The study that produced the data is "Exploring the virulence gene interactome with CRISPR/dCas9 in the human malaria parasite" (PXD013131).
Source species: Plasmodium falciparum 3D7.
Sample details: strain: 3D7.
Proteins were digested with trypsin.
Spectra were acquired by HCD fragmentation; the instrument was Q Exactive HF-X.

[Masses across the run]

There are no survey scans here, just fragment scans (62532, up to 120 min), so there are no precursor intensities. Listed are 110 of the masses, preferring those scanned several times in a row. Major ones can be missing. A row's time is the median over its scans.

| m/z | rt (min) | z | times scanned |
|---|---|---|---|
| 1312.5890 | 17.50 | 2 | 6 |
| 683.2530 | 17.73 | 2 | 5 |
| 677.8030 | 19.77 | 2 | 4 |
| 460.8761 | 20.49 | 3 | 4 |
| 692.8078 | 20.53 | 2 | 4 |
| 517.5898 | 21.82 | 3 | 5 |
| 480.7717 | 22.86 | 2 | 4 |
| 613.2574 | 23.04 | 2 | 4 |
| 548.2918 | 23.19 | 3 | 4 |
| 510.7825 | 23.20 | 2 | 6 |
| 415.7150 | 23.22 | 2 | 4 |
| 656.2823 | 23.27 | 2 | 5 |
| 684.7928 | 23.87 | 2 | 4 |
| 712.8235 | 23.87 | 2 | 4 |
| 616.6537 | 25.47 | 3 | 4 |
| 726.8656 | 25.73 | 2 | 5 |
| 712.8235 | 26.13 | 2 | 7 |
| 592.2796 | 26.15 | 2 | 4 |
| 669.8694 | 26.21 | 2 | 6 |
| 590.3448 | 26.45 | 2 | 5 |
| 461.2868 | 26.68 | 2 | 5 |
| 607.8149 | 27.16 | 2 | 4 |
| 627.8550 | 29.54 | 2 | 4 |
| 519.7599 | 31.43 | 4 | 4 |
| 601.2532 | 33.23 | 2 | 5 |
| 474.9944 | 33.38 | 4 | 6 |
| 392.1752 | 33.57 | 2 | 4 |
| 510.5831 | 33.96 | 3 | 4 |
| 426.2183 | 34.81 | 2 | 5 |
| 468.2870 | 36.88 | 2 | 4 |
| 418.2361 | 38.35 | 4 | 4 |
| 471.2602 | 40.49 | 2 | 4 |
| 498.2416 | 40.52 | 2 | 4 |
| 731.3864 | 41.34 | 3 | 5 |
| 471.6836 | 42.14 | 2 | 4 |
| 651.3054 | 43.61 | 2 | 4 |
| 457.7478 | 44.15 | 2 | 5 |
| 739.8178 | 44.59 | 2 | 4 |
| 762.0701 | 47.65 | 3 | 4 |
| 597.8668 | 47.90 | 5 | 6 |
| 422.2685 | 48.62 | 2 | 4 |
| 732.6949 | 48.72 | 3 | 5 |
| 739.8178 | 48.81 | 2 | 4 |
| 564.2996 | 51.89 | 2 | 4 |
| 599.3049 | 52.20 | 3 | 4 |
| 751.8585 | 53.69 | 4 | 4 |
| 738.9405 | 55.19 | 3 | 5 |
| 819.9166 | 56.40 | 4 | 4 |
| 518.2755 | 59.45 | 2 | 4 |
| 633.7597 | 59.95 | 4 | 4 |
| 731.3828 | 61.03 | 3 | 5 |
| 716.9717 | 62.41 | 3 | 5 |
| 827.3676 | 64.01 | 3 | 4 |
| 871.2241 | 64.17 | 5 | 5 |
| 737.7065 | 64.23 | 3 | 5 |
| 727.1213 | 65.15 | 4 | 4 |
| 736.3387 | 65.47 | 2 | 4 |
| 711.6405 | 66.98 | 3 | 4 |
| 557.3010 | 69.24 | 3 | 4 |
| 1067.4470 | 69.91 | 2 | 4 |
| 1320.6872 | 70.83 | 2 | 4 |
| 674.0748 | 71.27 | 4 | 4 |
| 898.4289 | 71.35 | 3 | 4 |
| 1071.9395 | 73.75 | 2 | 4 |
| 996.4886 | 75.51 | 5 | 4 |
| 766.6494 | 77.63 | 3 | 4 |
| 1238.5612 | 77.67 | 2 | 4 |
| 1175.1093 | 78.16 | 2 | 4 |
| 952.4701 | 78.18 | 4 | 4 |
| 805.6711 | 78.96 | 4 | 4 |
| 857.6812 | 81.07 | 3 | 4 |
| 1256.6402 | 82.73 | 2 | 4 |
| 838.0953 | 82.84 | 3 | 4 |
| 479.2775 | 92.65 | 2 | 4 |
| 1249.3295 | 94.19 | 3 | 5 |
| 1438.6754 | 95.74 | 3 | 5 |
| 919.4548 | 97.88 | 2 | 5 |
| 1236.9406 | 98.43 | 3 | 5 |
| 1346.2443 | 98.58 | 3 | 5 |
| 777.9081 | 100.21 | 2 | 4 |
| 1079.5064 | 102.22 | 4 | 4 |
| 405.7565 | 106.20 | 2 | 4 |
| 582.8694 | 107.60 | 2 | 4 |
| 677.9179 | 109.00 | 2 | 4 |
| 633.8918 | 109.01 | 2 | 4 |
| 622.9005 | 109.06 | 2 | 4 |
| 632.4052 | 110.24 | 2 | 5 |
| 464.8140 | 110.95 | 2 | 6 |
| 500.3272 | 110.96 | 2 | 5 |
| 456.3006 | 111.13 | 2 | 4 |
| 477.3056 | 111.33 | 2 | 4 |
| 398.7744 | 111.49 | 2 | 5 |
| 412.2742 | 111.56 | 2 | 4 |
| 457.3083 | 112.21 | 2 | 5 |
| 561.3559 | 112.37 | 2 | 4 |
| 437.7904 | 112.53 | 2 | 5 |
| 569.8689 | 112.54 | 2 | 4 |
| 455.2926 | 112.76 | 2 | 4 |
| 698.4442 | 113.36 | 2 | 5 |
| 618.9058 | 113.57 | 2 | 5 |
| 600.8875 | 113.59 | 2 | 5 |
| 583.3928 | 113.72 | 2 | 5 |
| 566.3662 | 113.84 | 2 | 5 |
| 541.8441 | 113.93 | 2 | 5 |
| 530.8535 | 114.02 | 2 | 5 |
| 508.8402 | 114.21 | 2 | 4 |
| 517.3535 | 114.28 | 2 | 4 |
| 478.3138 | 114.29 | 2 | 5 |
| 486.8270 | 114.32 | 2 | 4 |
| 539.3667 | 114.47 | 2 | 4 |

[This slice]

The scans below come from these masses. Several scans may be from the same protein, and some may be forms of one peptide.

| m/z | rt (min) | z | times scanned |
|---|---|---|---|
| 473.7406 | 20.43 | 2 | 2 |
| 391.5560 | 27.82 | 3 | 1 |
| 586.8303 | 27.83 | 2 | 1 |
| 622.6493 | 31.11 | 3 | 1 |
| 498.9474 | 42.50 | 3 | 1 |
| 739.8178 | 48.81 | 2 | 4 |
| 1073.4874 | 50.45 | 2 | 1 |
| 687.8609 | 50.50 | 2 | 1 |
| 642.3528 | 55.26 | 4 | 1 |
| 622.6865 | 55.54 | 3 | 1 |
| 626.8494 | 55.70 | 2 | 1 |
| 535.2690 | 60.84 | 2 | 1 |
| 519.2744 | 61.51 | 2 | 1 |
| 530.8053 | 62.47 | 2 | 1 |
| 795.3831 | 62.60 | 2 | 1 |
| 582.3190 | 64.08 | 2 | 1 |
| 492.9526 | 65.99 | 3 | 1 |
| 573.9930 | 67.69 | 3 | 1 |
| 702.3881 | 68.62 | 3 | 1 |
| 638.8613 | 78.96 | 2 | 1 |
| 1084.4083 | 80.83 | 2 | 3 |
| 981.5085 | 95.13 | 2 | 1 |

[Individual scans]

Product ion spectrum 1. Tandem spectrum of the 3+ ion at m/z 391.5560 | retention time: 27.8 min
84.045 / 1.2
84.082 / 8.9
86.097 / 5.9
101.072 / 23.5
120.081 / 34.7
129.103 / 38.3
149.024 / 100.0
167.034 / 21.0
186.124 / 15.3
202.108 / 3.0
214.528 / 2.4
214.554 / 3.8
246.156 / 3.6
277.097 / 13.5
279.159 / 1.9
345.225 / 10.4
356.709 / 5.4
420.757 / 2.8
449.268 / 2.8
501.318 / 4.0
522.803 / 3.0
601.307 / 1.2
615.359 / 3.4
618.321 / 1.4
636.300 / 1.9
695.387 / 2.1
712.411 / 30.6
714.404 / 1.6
Best hit: GAFGKPNGVVAR
Estimated probability: 0.99
Assignments: 246.156 y2, 345.225 y3, 501.318 y5, 615.359 y6, 712.411 y7, 356.709 y7++, 420.757 y8++, 449.268 y9++, 522.803 y10++, 695.387 y7-NH3, 101.072 a2, 84.082 imm(K-NH3), 120.081 imm(F)

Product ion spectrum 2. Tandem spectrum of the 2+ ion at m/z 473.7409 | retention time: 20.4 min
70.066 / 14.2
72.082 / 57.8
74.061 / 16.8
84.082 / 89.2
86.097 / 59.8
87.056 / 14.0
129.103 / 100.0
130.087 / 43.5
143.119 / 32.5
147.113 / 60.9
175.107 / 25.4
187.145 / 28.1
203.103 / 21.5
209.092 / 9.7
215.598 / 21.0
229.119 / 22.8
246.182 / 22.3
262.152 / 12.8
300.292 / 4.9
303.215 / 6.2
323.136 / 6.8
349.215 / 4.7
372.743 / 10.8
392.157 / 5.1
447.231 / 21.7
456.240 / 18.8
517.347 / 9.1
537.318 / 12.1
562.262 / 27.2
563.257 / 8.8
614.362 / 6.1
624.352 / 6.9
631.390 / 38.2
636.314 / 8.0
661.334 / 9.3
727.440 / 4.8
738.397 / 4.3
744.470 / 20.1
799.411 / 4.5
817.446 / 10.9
Best hit: (-17.03)-QPNSAYRK
Estimated probability: 0.99
Assignments: 147.113 y1, 303.215 y2, 537.318 y4, 624.352 y5, 738.397 y6, 209.092 b2, 323.136 b3, 129.103 y1-H2O, 130.087 y1-NH3, 817.446 y7-H2O, 392.157 b4-H2O, 70.066 imm(P), 84.082 imm(K-NH3), 87.056 imm(N)

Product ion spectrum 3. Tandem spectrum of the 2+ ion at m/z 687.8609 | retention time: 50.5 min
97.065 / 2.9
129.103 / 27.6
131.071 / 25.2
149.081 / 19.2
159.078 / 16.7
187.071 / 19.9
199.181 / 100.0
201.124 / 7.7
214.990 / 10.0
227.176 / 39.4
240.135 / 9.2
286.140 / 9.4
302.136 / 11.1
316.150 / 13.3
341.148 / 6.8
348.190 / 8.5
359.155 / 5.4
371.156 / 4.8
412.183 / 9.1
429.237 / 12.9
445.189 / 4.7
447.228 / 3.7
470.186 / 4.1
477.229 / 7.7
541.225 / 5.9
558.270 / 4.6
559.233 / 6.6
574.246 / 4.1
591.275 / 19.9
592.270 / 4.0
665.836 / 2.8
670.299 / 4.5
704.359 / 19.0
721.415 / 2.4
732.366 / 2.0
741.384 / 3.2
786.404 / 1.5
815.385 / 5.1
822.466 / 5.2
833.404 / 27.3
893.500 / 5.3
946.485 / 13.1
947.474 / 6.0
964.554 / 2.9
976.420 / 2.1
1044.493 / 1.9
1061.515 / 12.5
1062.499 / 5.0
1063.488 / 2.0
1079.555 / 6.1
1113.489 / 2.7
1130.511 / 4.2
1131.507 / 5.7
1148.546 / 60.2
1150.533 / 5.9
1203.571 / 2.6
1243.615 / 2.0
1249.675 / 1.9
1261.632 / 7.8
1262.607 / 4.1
Best hit: ILSDIELNENSK
Estimated probability: 0.99
Assignments: 348.190 y3, 477.229 y4, 591.275 y5, 704.359 y6, 833.404 y7, 946.485 y8, 1061.515 y9, 1148.546 y10, 1261.632 y11, 227.176 b2, 429.237 b4, 129.103 y1-H2O, 574.246 y5-NH3, 815.385 y7-H2O, 1044.493 y9-NH3, 1243.615 y11-H2O, 199.181 a2, 201.124 int. LS, 316.150 int. LSD

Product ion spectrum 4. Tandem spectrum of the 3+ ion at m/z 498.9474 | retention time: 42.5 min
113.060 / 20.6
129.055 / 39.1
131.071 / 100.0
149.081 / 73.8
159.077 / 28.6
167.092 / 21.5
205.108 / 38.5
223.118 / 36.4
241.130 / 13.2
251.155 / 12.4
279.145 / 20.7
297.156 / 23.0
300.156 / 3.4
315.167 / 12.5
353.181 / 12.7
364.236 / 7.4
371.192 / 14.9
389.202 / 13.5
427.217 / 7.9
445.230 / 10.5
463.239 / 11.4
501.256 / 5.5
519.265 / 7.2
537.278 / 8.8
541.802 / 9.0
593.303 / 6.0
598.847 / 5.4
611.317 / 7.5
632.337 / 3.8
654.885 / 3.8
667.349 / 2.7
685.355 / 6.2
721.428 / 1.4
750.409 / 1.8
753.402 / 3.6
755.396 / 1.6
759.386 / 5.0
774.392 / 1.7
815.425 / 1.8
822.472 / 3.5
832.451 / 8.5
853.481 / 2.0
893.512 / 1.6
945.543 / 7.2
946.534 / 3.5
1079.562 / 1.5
Best hit: DAILHLSLENKNK
Estimated probability: 0.90
Assignments: 632.337 y5, 832.451 y7, 945.543 y8, 541.802 y9++, 654.885 y11++, 300.156 b3, 750.409 b7, 815.425 y7-NH3, 159.077 a2

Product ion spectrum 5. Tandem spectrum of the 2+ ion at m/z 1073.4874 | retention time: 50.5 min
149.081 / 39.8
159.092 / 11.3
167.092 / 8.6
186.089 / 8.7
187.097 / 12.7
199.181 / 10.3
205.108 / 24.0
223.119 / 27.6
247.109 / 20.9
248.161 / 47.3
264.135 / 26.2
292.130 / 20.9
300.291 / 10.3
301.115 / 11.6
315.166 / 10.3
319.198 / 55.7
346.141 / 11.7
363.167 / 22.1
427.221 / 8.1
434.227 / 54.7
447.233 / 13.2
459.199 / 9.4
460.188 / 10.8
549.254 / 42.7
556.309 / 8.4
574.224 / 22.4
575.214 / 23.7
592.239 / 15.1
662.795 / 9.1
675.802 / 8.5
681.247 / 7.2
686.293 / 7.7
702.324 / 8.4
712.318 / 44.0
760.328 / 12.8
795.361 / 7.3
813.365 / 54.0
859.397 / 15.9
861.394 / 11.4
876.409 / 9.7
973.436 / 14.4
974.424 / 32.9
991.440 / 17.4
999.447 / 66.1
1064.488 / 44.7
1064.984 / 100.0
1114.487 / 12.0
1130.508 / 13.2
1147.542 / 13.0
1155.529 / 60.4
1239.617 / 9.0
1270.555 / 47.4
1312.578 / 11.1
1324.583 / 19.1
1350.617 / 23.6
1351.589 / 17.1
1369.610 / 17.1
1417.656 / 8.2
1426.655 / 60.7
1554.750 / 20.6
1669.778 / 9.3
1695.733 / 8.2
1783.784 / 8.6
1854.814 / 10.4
Best hit: QYANDKGVDGVWTYDDATK
Estimated probability: 0.75
Assignments: 248.161 y2, 319.198 y3, 434.227 y4, 549.254 y5, 712.318 y6, 813.365 y7, 999.447 y8, 1155.529 y10, 1270.555 y11, 1426.655 y13, 1554.750 y14, 1669.778 y15, 292.130 b2, 363.167 b3, 592.239 b5, 991.440 b9, 1147.542 b11, 795.361 y7-H2O, 346.141 b3-NH3, 459.199 b4-H2O, 460.188 b4-NH3, 574.224 b5-H2O, 575.214 b5-NH3, 702.324 b6-H2O, 760.328 b7-NH3, 859.397 b8-NH3, 973.436 b9-H2O, 974.424 b9-NH3, 1130.508 b11-NH3, 1417.656 b13-NH3, 1695.733 b15-NH3, 264.135 a2, 1064.488 p-H2O++, 1064.984 p-NH3++, 186.089 int. AN, 301.115 int. AND, 159.092 imm(W)

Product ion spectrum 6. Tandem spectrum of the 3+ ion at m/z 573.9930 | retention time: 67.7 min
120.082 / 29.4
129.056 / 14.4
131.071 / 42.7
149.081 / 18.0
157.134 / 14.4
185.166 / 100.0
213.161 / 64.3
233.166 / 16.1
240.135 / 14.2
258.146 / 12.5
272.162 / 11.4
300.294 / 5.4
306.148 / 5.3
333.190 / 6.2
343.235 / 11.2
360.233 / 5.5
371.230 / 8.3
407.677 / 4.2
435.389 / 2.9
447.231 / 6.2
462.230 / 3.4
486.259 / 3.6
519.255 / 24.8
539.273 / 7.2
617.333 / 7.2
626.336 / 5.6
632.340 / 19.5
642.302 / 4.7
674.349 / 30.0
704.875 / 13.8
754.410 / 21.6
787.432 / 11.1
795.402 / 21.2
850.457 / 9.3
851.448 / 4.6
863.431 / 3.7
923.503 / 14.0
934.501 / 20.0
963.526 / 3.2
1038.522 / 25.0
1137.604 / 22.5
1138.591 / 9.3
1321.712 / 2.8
Best hit: IVVSAIVDKYIGESAR
Estimated probability: 0.99
Assignments: 333.190 y3, 462.230 y4, 519.255 y5, 632.340 y6, 795.402 y7, 923.503 y8, 1038.522 y9, 1137.604 y10, 1321.712 y12, 704.875 y13++, 754.410 y14++, 213.161 b2, 617.333 y11-NH3++, 185.166 a2, 240.135 int. VSA-H2O, 258.146 int. VSA, 272.162 int. SAI, 371.230 int. VSAI

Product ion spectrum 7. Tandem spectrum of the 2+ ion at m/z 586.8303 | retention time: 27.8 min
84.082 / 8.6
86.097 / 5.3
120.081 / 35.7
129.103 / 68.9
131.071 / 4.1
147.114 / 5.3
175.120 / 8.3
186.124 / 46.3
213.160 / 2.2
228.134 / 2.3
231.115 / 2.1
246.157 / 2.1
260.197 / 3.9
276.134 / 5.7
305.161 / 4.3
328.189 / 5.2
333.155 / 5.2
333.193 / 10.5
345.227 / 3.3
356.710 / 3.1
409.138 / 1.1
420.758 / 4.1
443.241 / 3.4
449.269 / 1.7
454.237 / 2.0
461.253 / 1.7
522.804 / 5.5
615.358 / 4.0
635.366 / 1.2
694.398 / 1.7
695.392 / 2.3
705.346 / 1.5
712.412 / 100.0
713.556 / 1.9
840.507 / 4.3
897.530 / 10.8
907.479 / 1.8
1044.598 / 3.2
The same neutral mass as scan 1, in a different charge state and at about the same time. The peaks in common include that scan's y2, y3, y6, y7, y7++, y8++, y9++ and y10++.
Best hit: GAFGKPNGVVAR
Estimated probability: 0.99
Assignments: 175.120 y1, 246.157 y2, 345.227 y3, 615.358 y6, 712.412 y7, 356.710 y7++, 840.507 y8, 420.758 y8++, 897.530 y9, 449.269 y9++, 1044.598 y10, 522.804 y10++, 276.134 b3, 333.155 b4, 461.253 b5, 695.392 y7-NH3, 443.241 b5-H2O, 305.161 a4, 186.124 int. GK, 333.193 int. FGK, 84.082 imm(K-NH3), 120.081 imm(F)

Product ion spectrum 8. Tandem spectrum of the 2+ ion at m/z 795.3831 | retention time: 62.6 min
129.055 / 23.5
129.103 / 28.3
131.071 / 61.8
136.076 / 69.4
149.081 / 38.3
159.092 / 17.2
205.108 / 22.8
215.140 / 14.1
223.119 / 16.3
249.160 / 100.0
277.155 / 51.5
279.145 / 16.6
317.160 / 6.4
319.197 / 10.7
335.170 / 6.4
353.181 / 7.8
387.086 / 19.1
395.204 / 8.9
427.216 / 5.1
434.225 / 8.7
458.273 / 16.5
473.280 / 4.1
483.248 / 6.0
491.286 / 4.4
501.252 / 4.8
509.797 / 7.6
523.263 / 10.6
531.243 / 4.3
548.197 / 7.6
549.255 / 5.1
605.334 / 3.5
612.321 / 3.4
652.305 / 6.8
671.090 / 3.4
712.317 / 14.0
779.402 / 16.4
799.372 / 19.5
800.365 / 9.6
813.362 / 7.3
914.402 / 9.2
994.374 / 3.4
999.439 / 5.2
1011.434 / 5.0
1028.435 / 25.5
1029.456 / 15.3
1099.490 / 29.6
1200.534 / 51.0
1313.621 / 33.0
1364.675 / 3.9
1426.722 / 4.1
Best hit: YIITANDFEQGYR
Estimated probability: 0.99
Assignments: 395.204 y3, 523.263 y4, 652.305 y5, 799.372 y6, 914.402 y7, 1028.435 y8, 1099.490 y9, 1200.534 y10, 1313.621 y11, 1426.722 y12, 277.155 b2, 491.286 b4, 1011.434 y8-NH3, 473.280 b4-H2O, 249.160 a2, 215.140 int. IT, 136.076 imm(Y)

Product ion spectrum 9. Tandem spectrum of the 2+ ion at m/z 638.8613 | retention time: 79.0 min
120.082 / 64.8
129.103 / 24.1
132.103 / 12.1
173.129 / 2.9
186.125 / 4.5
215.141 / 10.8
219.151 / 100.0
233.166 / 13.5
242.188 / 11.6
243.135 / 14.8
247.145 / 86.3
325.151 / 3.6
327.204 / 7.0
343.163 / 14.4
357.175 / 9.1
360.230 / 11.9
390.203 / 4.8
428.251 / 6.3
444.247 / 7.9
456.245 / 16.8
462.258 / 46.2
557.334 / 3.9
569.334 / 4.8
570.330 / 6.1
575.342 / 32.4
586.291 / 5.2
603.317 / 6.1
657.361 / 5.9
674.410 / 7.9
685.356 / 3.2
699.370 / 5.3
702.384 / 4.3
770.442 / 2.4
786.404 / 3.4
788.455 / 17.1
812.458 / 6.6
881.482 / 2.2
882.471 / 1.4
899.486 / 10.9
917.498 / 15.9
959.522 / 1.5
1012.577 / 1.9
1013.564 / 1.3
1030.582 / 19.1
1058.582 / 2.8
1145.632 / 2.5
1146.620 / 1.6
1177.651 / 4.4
Best hit: VFLENVIKDSI
Estimated probability: 0.99
Assignments: 132.103 y1, 462.258 y4, 575.342 y5, 674.410 y6, 788.455 y7, 917.498 y8, 1030.582 y9, 1177.651 y10, 247.145 b2, 360.230 b3, 603.317 b5, 702.384 b6, 1145.632 b10, 444.247 y4-H2O, 557.334 y5-H2O, 770.442 y7-H2O, 899.486 y8-H2O, 1012.577 y9-H2O, 1013.564 y9-NH3, 586.291 b5-NH3, 685.356 b6-NH3, 219.151 a2, 215.141 int. LE-CO, 242.188 int. IK, 243.135 int. LE, 325.151 int. ENV-H2O, 327.204 int. NVI, 343.163 int. ENV, 390.203 int. FLE, 456.245 int. LENV, 120.082 imm(F)

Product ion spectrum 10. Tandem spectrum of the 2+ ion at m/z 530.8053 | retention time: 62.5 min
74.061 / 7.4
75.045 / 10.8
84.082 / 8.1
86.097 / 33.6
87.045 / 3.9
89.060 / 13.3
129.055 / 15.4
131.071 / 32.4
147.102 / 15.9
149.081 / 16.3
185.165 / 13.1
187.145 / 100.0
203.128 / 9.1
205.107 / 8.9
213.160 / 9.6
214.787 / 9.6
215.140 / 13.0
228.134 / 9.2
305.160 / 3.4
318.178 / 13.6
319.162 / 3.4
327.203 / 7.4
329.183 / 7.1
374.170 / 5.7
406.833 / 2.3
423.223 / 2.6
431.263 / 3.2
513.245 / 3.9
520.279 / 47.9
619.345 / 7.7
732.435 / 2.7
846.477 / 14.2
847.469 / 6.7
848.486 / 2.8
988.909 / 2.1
Best hit: TINLVPFEK
Estimated probability: 0.99
Assignments: 423.223 y3, 520.279 y4, 619.345 y5, 732.435 y6, 846.477 y7, 215.140 b2, 329.183 b3, 74.061 a1, 187.145 a2, 185.165 int. LV-CO, 213.160 int. LV, 228.134 int. IN, 327.203 int. NLV, 374.170 int. PFE, 84.082 imm(K-NH3), 86.097 imm(L/I)

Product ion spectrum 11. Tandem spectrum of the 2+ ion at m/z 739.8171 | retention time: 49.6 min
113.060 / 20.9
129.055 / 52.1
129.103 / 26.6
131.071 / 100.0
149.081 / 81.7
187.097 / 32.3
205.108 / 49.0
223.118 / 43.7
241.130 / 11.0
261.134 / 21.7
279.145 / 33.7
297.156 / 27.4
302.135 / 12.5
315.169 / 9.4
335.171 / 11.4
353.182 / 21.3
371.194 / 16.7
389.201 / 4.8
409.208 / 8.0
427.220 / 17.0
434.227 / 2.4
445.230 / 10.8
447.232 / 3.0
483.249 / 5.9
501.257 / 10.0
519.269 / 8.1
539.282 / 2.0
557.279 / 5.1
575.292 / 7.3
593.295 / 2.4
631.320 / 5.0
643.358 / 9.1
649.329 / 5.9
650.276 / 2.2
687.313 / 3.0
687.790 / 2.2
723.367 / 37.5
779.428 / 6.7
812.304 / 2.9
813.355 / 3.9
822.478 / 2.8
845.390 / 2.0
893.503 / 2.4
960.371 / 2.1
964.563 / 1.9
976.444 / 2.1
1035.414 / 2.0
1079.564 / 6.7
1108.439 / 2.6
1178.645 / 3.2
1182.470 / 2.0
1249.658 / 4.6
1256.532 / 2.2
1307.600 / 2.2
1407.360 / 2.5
Best hit: unknown

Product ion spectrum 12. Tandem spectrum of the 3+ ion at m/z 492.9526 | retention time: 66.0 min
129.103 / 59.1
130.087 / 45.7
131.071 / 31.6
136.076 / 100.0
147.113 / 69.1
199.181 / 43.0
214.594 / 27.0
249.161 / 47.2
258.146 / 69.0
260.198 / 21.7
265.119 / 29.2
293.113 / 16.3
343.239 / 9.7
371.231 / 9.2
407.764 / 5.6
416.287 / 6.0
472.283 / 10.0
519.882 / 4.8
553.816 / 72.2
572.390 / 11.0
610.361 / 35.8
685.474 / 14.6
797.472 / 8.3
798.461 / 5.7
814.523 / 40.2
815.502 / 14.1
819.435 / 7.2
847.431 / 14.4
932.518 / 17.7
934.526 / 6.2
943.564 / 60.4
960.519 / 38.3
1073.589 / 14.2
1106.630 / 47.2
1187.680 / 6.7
Best hit: SGLIYEEIRGVLK
Estimated probability: 0.99
Assignments: 147.113 y1, 260.198 y2, 416.287 y4, 572.390 y5, 685.474 y6, 343.239 y6++, 814.523 y7, 407.764 y7++, 943.564 y8, 472.283 y8++, 1106.630 y9, 553.816 y9++, 610.361 y10++, 258.146 b3, 371.231 b4, 129.103 y1-H2O, 130.087 y1-NH3, 265.119 int. YE-CO, 293.113 int. YE, 136.076 imm(Y)

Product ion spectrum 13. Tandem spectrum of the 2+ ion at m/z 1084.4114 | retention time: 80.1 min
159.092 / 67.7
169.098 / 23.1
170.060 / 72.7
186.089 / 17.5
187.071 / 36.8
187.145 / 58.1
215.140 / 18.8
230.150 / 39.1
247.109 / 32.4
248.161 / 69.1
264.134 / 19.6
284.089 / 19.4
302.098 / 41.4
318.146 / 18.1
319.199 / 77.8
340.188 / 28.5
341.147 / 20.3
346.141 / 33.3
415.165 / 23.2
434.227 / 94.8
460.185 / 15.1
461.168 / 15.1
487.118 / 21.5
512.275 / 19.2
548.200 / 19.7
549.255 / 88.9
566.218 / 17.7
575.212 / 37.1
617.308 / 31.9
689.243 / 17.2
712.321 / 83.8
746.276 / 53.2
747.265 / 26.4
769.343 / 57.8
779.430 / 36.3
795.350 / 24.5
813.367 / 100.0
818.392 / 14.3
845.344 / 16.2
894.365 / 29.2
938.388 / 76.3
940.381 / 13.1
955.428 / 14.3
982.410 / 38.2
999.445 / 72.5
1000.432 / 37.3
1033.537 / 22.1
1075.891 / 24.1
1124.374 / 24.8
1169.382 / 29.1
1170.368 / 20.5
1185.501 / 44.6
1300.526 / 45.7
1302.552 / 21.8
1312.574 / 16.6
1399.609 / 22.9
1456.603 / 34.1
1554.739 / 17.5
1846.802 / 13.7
Best hit: unknown

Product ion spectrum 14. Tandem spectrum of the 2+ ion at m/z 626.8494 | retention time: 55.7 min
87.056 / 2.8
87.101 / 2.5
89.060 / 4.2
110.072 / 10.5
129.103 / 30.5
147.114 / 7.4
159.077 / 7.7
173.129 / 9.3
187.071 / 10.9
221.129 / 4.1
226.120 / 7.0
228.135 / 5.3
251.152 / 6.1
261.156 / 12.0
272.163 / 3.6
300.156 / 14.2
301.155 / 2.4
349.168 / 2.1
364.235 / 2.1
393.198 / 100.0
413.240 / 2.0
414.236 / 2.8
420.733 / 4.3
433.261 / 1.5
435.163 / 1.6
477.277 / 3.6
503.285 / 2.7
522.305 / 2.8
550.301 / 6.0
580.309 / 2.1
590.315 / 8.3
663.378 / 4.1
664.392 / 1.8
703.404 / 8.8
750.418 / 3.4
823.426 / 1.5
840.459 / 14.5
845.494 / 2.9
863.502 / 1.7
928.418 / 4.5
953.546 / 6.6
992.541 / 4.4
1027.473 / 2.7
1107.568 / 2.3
Compared with scan 4, the neutral mass is about 242.14 Da lighter. Shared peaks include that scan's b3 and b7. Shifted by that mass, divided by the ion's charge: scan 4's y7 to 590.315 (y5 here), y8 to 703.404 (y6 here), y9++ to 420.733 (y7++ here).
Best hit: DAILHLSLENK
Estimated probability: 0.99
Assignments: 147.114 y1, 261.156 y2, 503.285 y4, 590.315 y5, 703.404 y6, 840.459 y7, 420.733 y7++, 953.546 y8, 477.277 y8++, 187.071 b2, 300.156 b3, 413.240 b4, 550.301 b5, 663.378 b6, 750.418 b7, 863.502 b8, 992.541 b9, 129.103 y1-H2O, 823.426 y7-NH3, 845.494 b8-H2O, 159.077 a2, 272.163 a3, 522.305 a5, 251.152 int. LH, 364.235 int. ILH, 87.056 imm(N), 110.072 imm(H)

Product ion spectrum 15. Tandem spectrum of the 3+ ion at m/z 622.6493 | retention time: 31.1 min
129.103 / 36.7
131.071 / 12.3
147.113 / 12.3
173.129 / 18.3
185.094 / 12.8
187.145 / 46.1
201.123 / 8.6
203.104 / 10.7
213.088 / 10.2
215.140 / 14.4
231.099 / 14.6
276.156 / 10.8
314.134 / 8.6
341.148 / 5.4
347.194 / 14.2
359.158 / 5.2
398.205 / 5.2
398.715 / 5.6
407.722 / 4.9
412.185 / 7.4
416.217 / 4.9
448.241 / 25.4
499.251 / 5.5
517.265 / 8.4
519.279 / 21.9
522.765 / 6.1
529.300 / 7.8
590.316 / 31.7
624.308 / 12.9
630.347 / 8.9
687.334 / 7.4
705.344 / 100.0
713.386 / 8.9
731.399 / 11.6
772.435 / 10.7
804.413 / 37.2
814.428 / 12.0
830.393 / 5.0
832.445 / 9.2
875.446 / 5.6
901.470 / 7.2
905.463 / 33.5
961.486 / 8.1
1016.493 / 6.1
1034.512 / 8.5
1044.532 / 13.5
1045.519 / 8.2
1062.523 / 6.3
Best hit: TLKGETTTETVDAATAEK
Estimated probability: 0.75
Assignments: 147.113 y1, 276.156 y2, 347.194 y3, 448.241 y4, 519.279 y5, 590.316 y6, 705.344 y7, 804.413 y8, 905.463 y9, 1034.512 y10, 215.140 b2, 529.300 b5, 630.347 b6, 731.399 b7, 832.445 b8, 961.486 b9, 129.103 y1-H2O, 687.334 y7-H2O, 1016.493 y10-H2O, 713.386 b7-H2O, 814.428 b8-H2O, 407.722 b8-H2O++, 1044.532 b10-H2O, 522.765 b10-H2O++, 187.145 a2, 173.129 int. TV-CO, 185.094 int. TT-H2O, 201.123 int. TV, 203.104 int. TT, 213.088 int. ET-H2O, 231.099 int. ET, 359.158 int. DAAT, 416.217 int. KGET

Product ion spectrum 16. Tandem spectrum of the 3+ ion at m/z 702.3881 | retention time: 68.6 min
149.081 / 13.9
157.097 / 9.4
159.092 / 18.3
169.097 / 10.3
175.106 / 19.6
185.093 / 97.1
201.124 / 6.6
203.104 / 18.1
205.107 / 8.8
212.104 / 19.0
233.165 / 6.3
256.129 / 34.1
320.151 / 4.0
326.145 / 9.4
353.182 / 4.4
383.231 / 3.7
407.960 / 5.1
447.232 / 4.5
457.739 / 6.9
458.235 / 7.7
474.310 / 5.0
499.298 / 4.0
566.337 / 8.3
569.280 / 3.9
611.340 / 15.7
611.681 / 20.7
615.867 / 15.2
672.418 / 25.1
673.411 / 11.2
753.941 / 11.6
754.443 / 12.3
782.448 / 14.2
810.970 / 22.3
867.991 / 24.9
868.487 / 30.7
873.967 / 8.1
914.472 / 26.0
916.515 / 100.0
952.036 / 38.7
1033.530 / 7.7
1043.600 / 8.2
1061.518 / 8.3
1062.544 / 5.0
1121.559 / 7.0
Best hit: TTAPNNYLVRPSFGLISVR
Estimated probability: 0.99
Assignments: 474.310 y4, 566.337 y10++, 615.867 y11++, 672.418 y12++, 753.941 y13++, 810.970 y14++, 867.991 y15++, 916.515 y16++, 952.036 y17++, 203.104 b2, 185.093 b2-H2O, 256.129 b3-H2O, 353.182 b4-H2O, 175.106 a2, 169.097 int. AP, 201.124 int. IS, 212.104 int. PN, 326.145 int. PNN, 754.443 y13++ iso1, 868.487 y15++ iso1

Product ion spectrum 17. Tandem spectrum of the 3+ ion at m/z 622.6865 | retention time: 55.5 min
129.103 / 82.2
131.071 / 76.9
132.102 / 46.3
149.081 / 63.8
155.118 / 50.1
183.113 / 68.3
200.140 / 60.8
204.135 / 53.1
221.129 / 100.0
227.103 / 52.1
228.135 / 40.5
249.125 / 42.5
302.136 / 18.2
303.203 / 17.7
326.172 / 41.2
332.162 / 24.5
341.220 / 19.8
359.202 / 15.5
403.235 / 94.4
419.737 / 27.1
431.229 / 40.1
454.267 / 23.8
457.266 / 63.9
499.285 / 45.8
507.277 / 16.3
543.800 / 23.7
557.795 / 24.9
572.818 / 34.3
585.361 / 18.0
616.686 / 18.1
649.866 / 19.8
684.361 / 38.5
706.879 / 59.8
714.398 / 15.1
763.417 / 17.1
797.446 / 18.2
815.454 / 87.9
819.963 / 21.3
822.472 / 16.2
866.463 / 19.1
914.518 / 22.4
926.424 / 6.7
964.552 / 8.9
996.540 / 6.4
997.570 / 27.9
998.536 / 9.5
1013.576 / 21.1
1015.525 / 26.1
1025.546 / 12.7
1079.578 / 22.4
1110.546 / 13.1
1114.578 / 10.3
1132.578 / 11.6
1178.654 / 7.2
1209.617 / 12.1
Best hit: QVLLN(+0.98)GVQPSRADALVGK
Estimated probability: 0.65
Other candidates: QVLLNGVQ(+0.98)PSRADALVGK (0.20)
Assignments, taking the likeliest candidate: 204.135 y2, 303.203 y3, 1013.576 y10, 706.879 y14++, 763.417 y15++, 819.963 y16++, 228.135 b2, 341.220 b3, 129.103 y1-H2O, 996.540 y10-NH3, 200.140 a2, 616.686 p-H2O+++

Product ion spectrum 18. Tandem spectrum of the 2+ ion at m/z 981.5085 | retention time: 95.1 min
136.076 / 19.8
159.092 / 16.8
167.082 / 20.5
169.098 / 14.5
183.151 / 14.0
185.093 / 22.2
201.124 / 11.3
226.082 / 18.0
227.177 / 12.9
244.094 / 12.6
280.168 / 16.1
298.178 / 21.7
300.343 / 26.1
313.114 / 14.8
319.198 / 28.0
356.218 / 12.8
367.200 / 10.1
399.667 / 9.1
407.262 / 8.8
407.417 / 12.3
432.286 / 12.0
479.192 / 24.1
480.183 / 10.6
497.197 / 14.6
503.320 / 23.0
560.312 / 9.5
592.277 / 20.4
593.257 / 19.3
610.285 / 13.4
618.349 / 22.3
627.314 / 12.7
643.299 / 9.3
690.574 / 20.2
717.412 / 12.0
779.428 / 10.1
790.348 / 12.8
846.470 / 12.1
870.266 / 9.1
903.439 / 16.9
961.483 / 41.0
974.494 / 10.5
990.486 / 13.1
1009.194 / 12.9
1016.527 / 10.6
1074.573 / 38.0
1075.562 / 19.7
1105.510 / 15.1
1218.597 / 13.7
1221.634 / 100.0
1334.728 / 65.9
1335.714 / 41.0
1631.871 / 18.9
Best hit: ENSPSIIFIDEVDAIATK
Estimated probability: 0.99
Assignments: 319.198 y3, 432.286 y4, 503.320 y5, 618.349 y6, 717.412 y7, 846.470 y8, 961.483 y9, 1074.573 y10, 1221.634 y11, 1334.728 y12, 1631.871 y15, 244.094 b2, 226.082 b2-H2O, 313.114 b3-H2O, 497.197 b5-H2O, 610.285 b6-H2O, 167.082 int. SP-H2O, 185.093 int. SP, 201.124 int. SI, 227.177 int. II, 280.168 int. PSI-H2O, 298.178 int. PSI

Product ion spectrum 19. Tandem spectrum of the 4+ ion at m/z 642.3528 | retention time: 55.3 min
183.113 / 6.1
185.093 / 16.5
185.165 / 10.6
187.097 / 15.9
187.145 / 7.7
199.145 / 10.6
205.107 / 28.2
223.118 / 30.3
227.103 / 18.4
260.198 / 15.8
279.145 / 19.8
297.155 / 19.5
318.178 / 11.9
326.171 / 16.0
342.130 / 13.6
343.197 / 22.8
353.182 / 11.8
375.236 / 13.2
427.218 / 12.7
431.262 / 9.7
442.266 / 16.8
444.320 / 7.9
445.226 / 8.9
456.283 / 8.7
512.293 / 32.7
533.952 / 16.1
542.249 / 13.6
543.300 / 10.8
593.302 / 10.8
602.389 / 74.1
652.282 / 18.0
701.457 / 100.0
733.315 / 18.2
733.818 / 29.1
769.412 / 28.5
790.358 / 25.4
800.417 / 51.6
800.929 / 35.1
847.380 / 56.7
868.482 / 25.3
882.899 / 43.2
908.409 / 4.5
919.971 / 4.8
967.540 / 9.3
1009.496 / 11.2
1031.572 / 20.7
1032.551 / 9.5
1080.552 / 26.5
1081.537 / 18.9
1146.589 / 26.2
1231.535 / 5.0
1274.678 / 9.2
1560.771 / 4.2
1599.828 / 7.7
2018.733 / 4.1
Best hit: VVKPDETVVPEVKDGYSVIHLSR
Estimated probability: 0.90
Assignments: 375.236 y3, 512.293 y4, 1031.572 y9, 1146.589 y10, 1274.678 y11, 1599.828 y14, 800.417 y14++, 533.952 y14+++, 199.145 b2, 769.412 b7, 868.482 b8, 967.540 b9, 326.171 b6-NH3++, 342.130 int. PDE, 343.197 int. VKD, 542.249 int. PDETV

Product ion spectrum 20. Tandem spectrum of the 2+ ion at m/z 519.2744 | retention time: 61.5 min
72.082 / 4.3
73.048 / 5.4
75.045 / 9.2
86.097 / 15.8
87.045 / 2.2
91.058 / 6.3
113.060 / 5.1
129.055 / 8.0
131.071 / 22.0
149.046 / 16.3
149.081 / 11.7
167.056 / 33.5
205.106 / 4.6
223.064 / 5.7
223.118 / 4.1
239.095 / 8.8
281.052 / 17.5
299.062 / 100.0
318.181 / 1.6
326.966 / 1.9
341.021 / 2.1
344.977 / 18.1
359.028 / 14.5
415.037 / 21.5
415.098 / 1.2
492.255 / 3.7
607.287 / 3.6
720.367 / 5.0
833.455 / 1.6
Best hit: GFILDGYPR
Estimated probability: 0.90
Assignments: 492.255 y4, 607.287 y5, 720.367 y6, 833.455 y7, 318.181 b3, 86.097 imm(L/I)

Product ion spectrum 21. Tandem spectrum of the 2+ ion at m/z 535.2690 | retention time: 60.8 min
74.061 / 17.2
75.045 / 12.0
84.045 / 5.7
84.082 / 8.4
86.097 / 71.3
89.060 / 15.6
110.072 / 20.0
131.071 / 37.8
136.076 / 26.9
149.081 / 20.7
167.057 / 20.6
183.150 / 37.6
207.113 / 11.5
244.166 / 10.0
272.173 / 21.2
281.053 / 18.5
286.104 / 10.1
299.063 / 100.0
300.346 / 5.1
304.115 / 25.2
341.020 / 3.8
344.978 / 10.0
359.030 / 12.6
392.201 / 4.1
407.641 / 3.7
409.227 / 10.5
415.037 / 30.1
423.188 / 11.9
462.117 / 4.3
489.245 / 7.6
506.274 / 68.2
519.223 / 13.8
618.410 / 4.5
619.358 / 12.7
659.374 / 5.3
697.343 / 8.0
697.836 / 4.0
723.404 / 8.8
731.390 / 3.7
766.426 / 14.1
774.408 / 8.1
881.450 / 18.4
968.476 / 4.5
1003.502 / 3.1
Best hit: TSDFIPSFR
Estimated probability: 0.99
Assignments: 506.274 y4, 619.358 y5, 766.426 y6, 881.450 y7, 968.476 y8, 304.115 b3, 489.245 y4-NH3, 286.104 b3-H2O, 74.061 a1, 86.097 imm(L/I)

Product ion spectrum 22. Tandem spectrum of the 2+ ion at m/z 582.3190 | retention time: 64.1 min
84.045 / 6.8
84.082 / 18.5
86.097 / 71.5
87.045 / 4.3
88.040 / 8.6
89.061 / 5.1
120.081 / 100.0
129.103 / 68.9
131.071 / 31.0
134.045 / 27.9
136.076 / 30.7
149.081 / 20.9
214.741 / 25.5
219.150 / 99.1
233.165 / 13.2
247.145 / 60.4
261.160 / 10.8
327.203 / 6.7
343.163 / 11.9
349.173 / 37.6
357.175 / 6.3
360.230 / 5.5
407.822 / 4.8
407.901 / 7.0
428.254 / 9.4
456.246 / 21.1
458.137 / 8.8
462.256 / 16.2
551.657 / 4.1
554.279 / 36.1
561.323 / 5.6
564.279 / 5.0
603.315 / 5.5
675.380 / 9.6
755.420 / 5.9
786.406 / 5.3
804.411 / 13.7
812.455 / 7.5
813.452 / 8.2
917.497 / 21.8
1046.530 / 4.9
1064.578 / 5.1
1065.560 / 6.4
Compared with scan 9, the neutral mass is about 113.08 Da lighter. The peaks in common include scan 9's b2, b3 and b5. Moved by the same mass: scan 9's y4 to 349.173 (y3 here), y5 to 462.256 (y4 here), y6 to 561.323 (y5 here), y7 to 675.380 (y6 here), y8 to 804.411 (y7 here).
Best hit: VFLENVIKDS
Estimated probability: 0.99
Assignments: 349.173 y3, 462.256 y4, 561.323 y5, 675.380 y6, 804.411 y7, 917.497 y8, 1064.578 y9, 247.145 b2, 360.230 b3, 603.315 b5, 88.040 y1-H2O, 786.406 y7-H2O, 219.150 a2, 233.165 int. FL-CO, 261.160 int. FL, 327.203 int. NVI, 343.163 int. ENV, 357.175 int. LEN, 456.246 int. LENV, 84.045 imm(E-H2O), 84.082 imm(K-NH3), 86.097 imm(L/I), 120.081 imm(F)

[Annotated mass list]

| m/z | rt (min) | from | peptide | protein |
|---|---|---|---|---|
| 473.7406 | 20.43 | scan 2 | (-17.03)-QPNSAYRK | 40S ribosomal protein S23, putative (O97248) |
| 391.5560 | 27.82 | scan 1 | GAFGKPNGVVAR | 60S ribosomal protein L10, putative (Q8ILV2) |
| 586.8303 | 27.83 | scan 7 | GAFGKPNGVVAR | 60S ribosomal protein L10, putative (Q8ILV2) |
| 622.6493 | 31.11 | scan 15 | TLKGETTTETVDAATAEK (uncertain) | - |
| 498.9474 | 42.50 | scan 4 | DAILHLSLENKNK | PMT |
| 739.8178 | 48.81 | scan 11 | unassigned | - |
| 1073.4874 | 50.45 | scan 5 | QYANDKGVDGVWTYDDATK (uncertain) | - |
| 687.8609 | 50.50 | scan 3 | ILSDIELNENSK | PMT |
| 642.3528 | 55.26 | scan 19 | VVKPDETVVPEVKDGYSVIHLSR | Nucleoplasmin-like domain-containing protein (C0H4U4) |
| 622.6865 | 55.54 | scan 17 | QVLLN(+0.98)GVQPSRADALVGK (site uncertain) | C3 of Bos taurus, a contaminant |
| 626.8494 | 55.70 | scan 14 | DAILHLSLENK | PMT |
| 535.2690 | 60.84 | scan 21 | TSDFIPSFR | C3 of Bos taurus, a contaminant |
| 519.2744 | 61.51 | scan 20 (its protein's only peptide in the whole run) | GFILDGYPR | AK1 (rests on one peptide) |
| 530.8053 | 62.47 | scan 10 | TINLVPFEK | RNA helicase (Q8IL13) |
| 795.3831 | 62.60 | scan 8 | YIITANDFEQGYR | 26S protease regulatory subunit 6B, putative (Q8I1V1) |
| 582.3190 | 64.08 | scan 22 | VFLENVIKDS | Histone H4 (Q8IIV2) |
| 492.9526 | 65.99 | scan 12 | SGLIYEEIRGVLK | Histone H4 (Q8IIV2) |
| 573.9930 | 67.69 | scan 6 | IVVSAIVDKYIGESAR | 26S protease regulatory subunit 10B, putative (Q8IEQ1) |
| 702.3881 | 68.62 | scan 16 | TTAPNNYLVRPSFGLISVR | Vesicle-associated membrane protein, putative (Q8IL71) |
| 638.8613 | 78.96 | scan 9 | VFLENVIKDSI | Histone H4 (Q8IIV2) |
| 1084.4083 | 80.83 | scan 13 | unassigned | - |
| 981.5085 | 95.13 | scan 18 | ENSPSIIFIDEVDAIATK | 26S protease regulatory subunit 6B, putative (Q8I1V1) |

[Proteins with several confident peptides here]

- Scans 3, 4 and 14: 3 peptides of Phosphoethanolamine N-methyltransferase (PMT, Q8IDQ9). These scans cover residues 47-58 and 128-140 of its 266 residues.
- Scans 8 and 18: 2 peptides of 26S protease regulatory subunit 6B, putative (PF3D7_0413600, Q8I1V1). These scans cover residues 229-246 and 365-377 of its 392 residues.
- Scans 9, 12 and 22: 3 peptides of Histone H4 (PF3D7_1105000, Q8IIV2). These scans cover residues 48-71 of its 103 residues.
- Scans 17 and 21: 2 peptides of Complement C3 (C3, Q2UVX4, Bos taurus), a common contaminant. These scans cover residues 304-321 and 520-528 of its 1661 residues.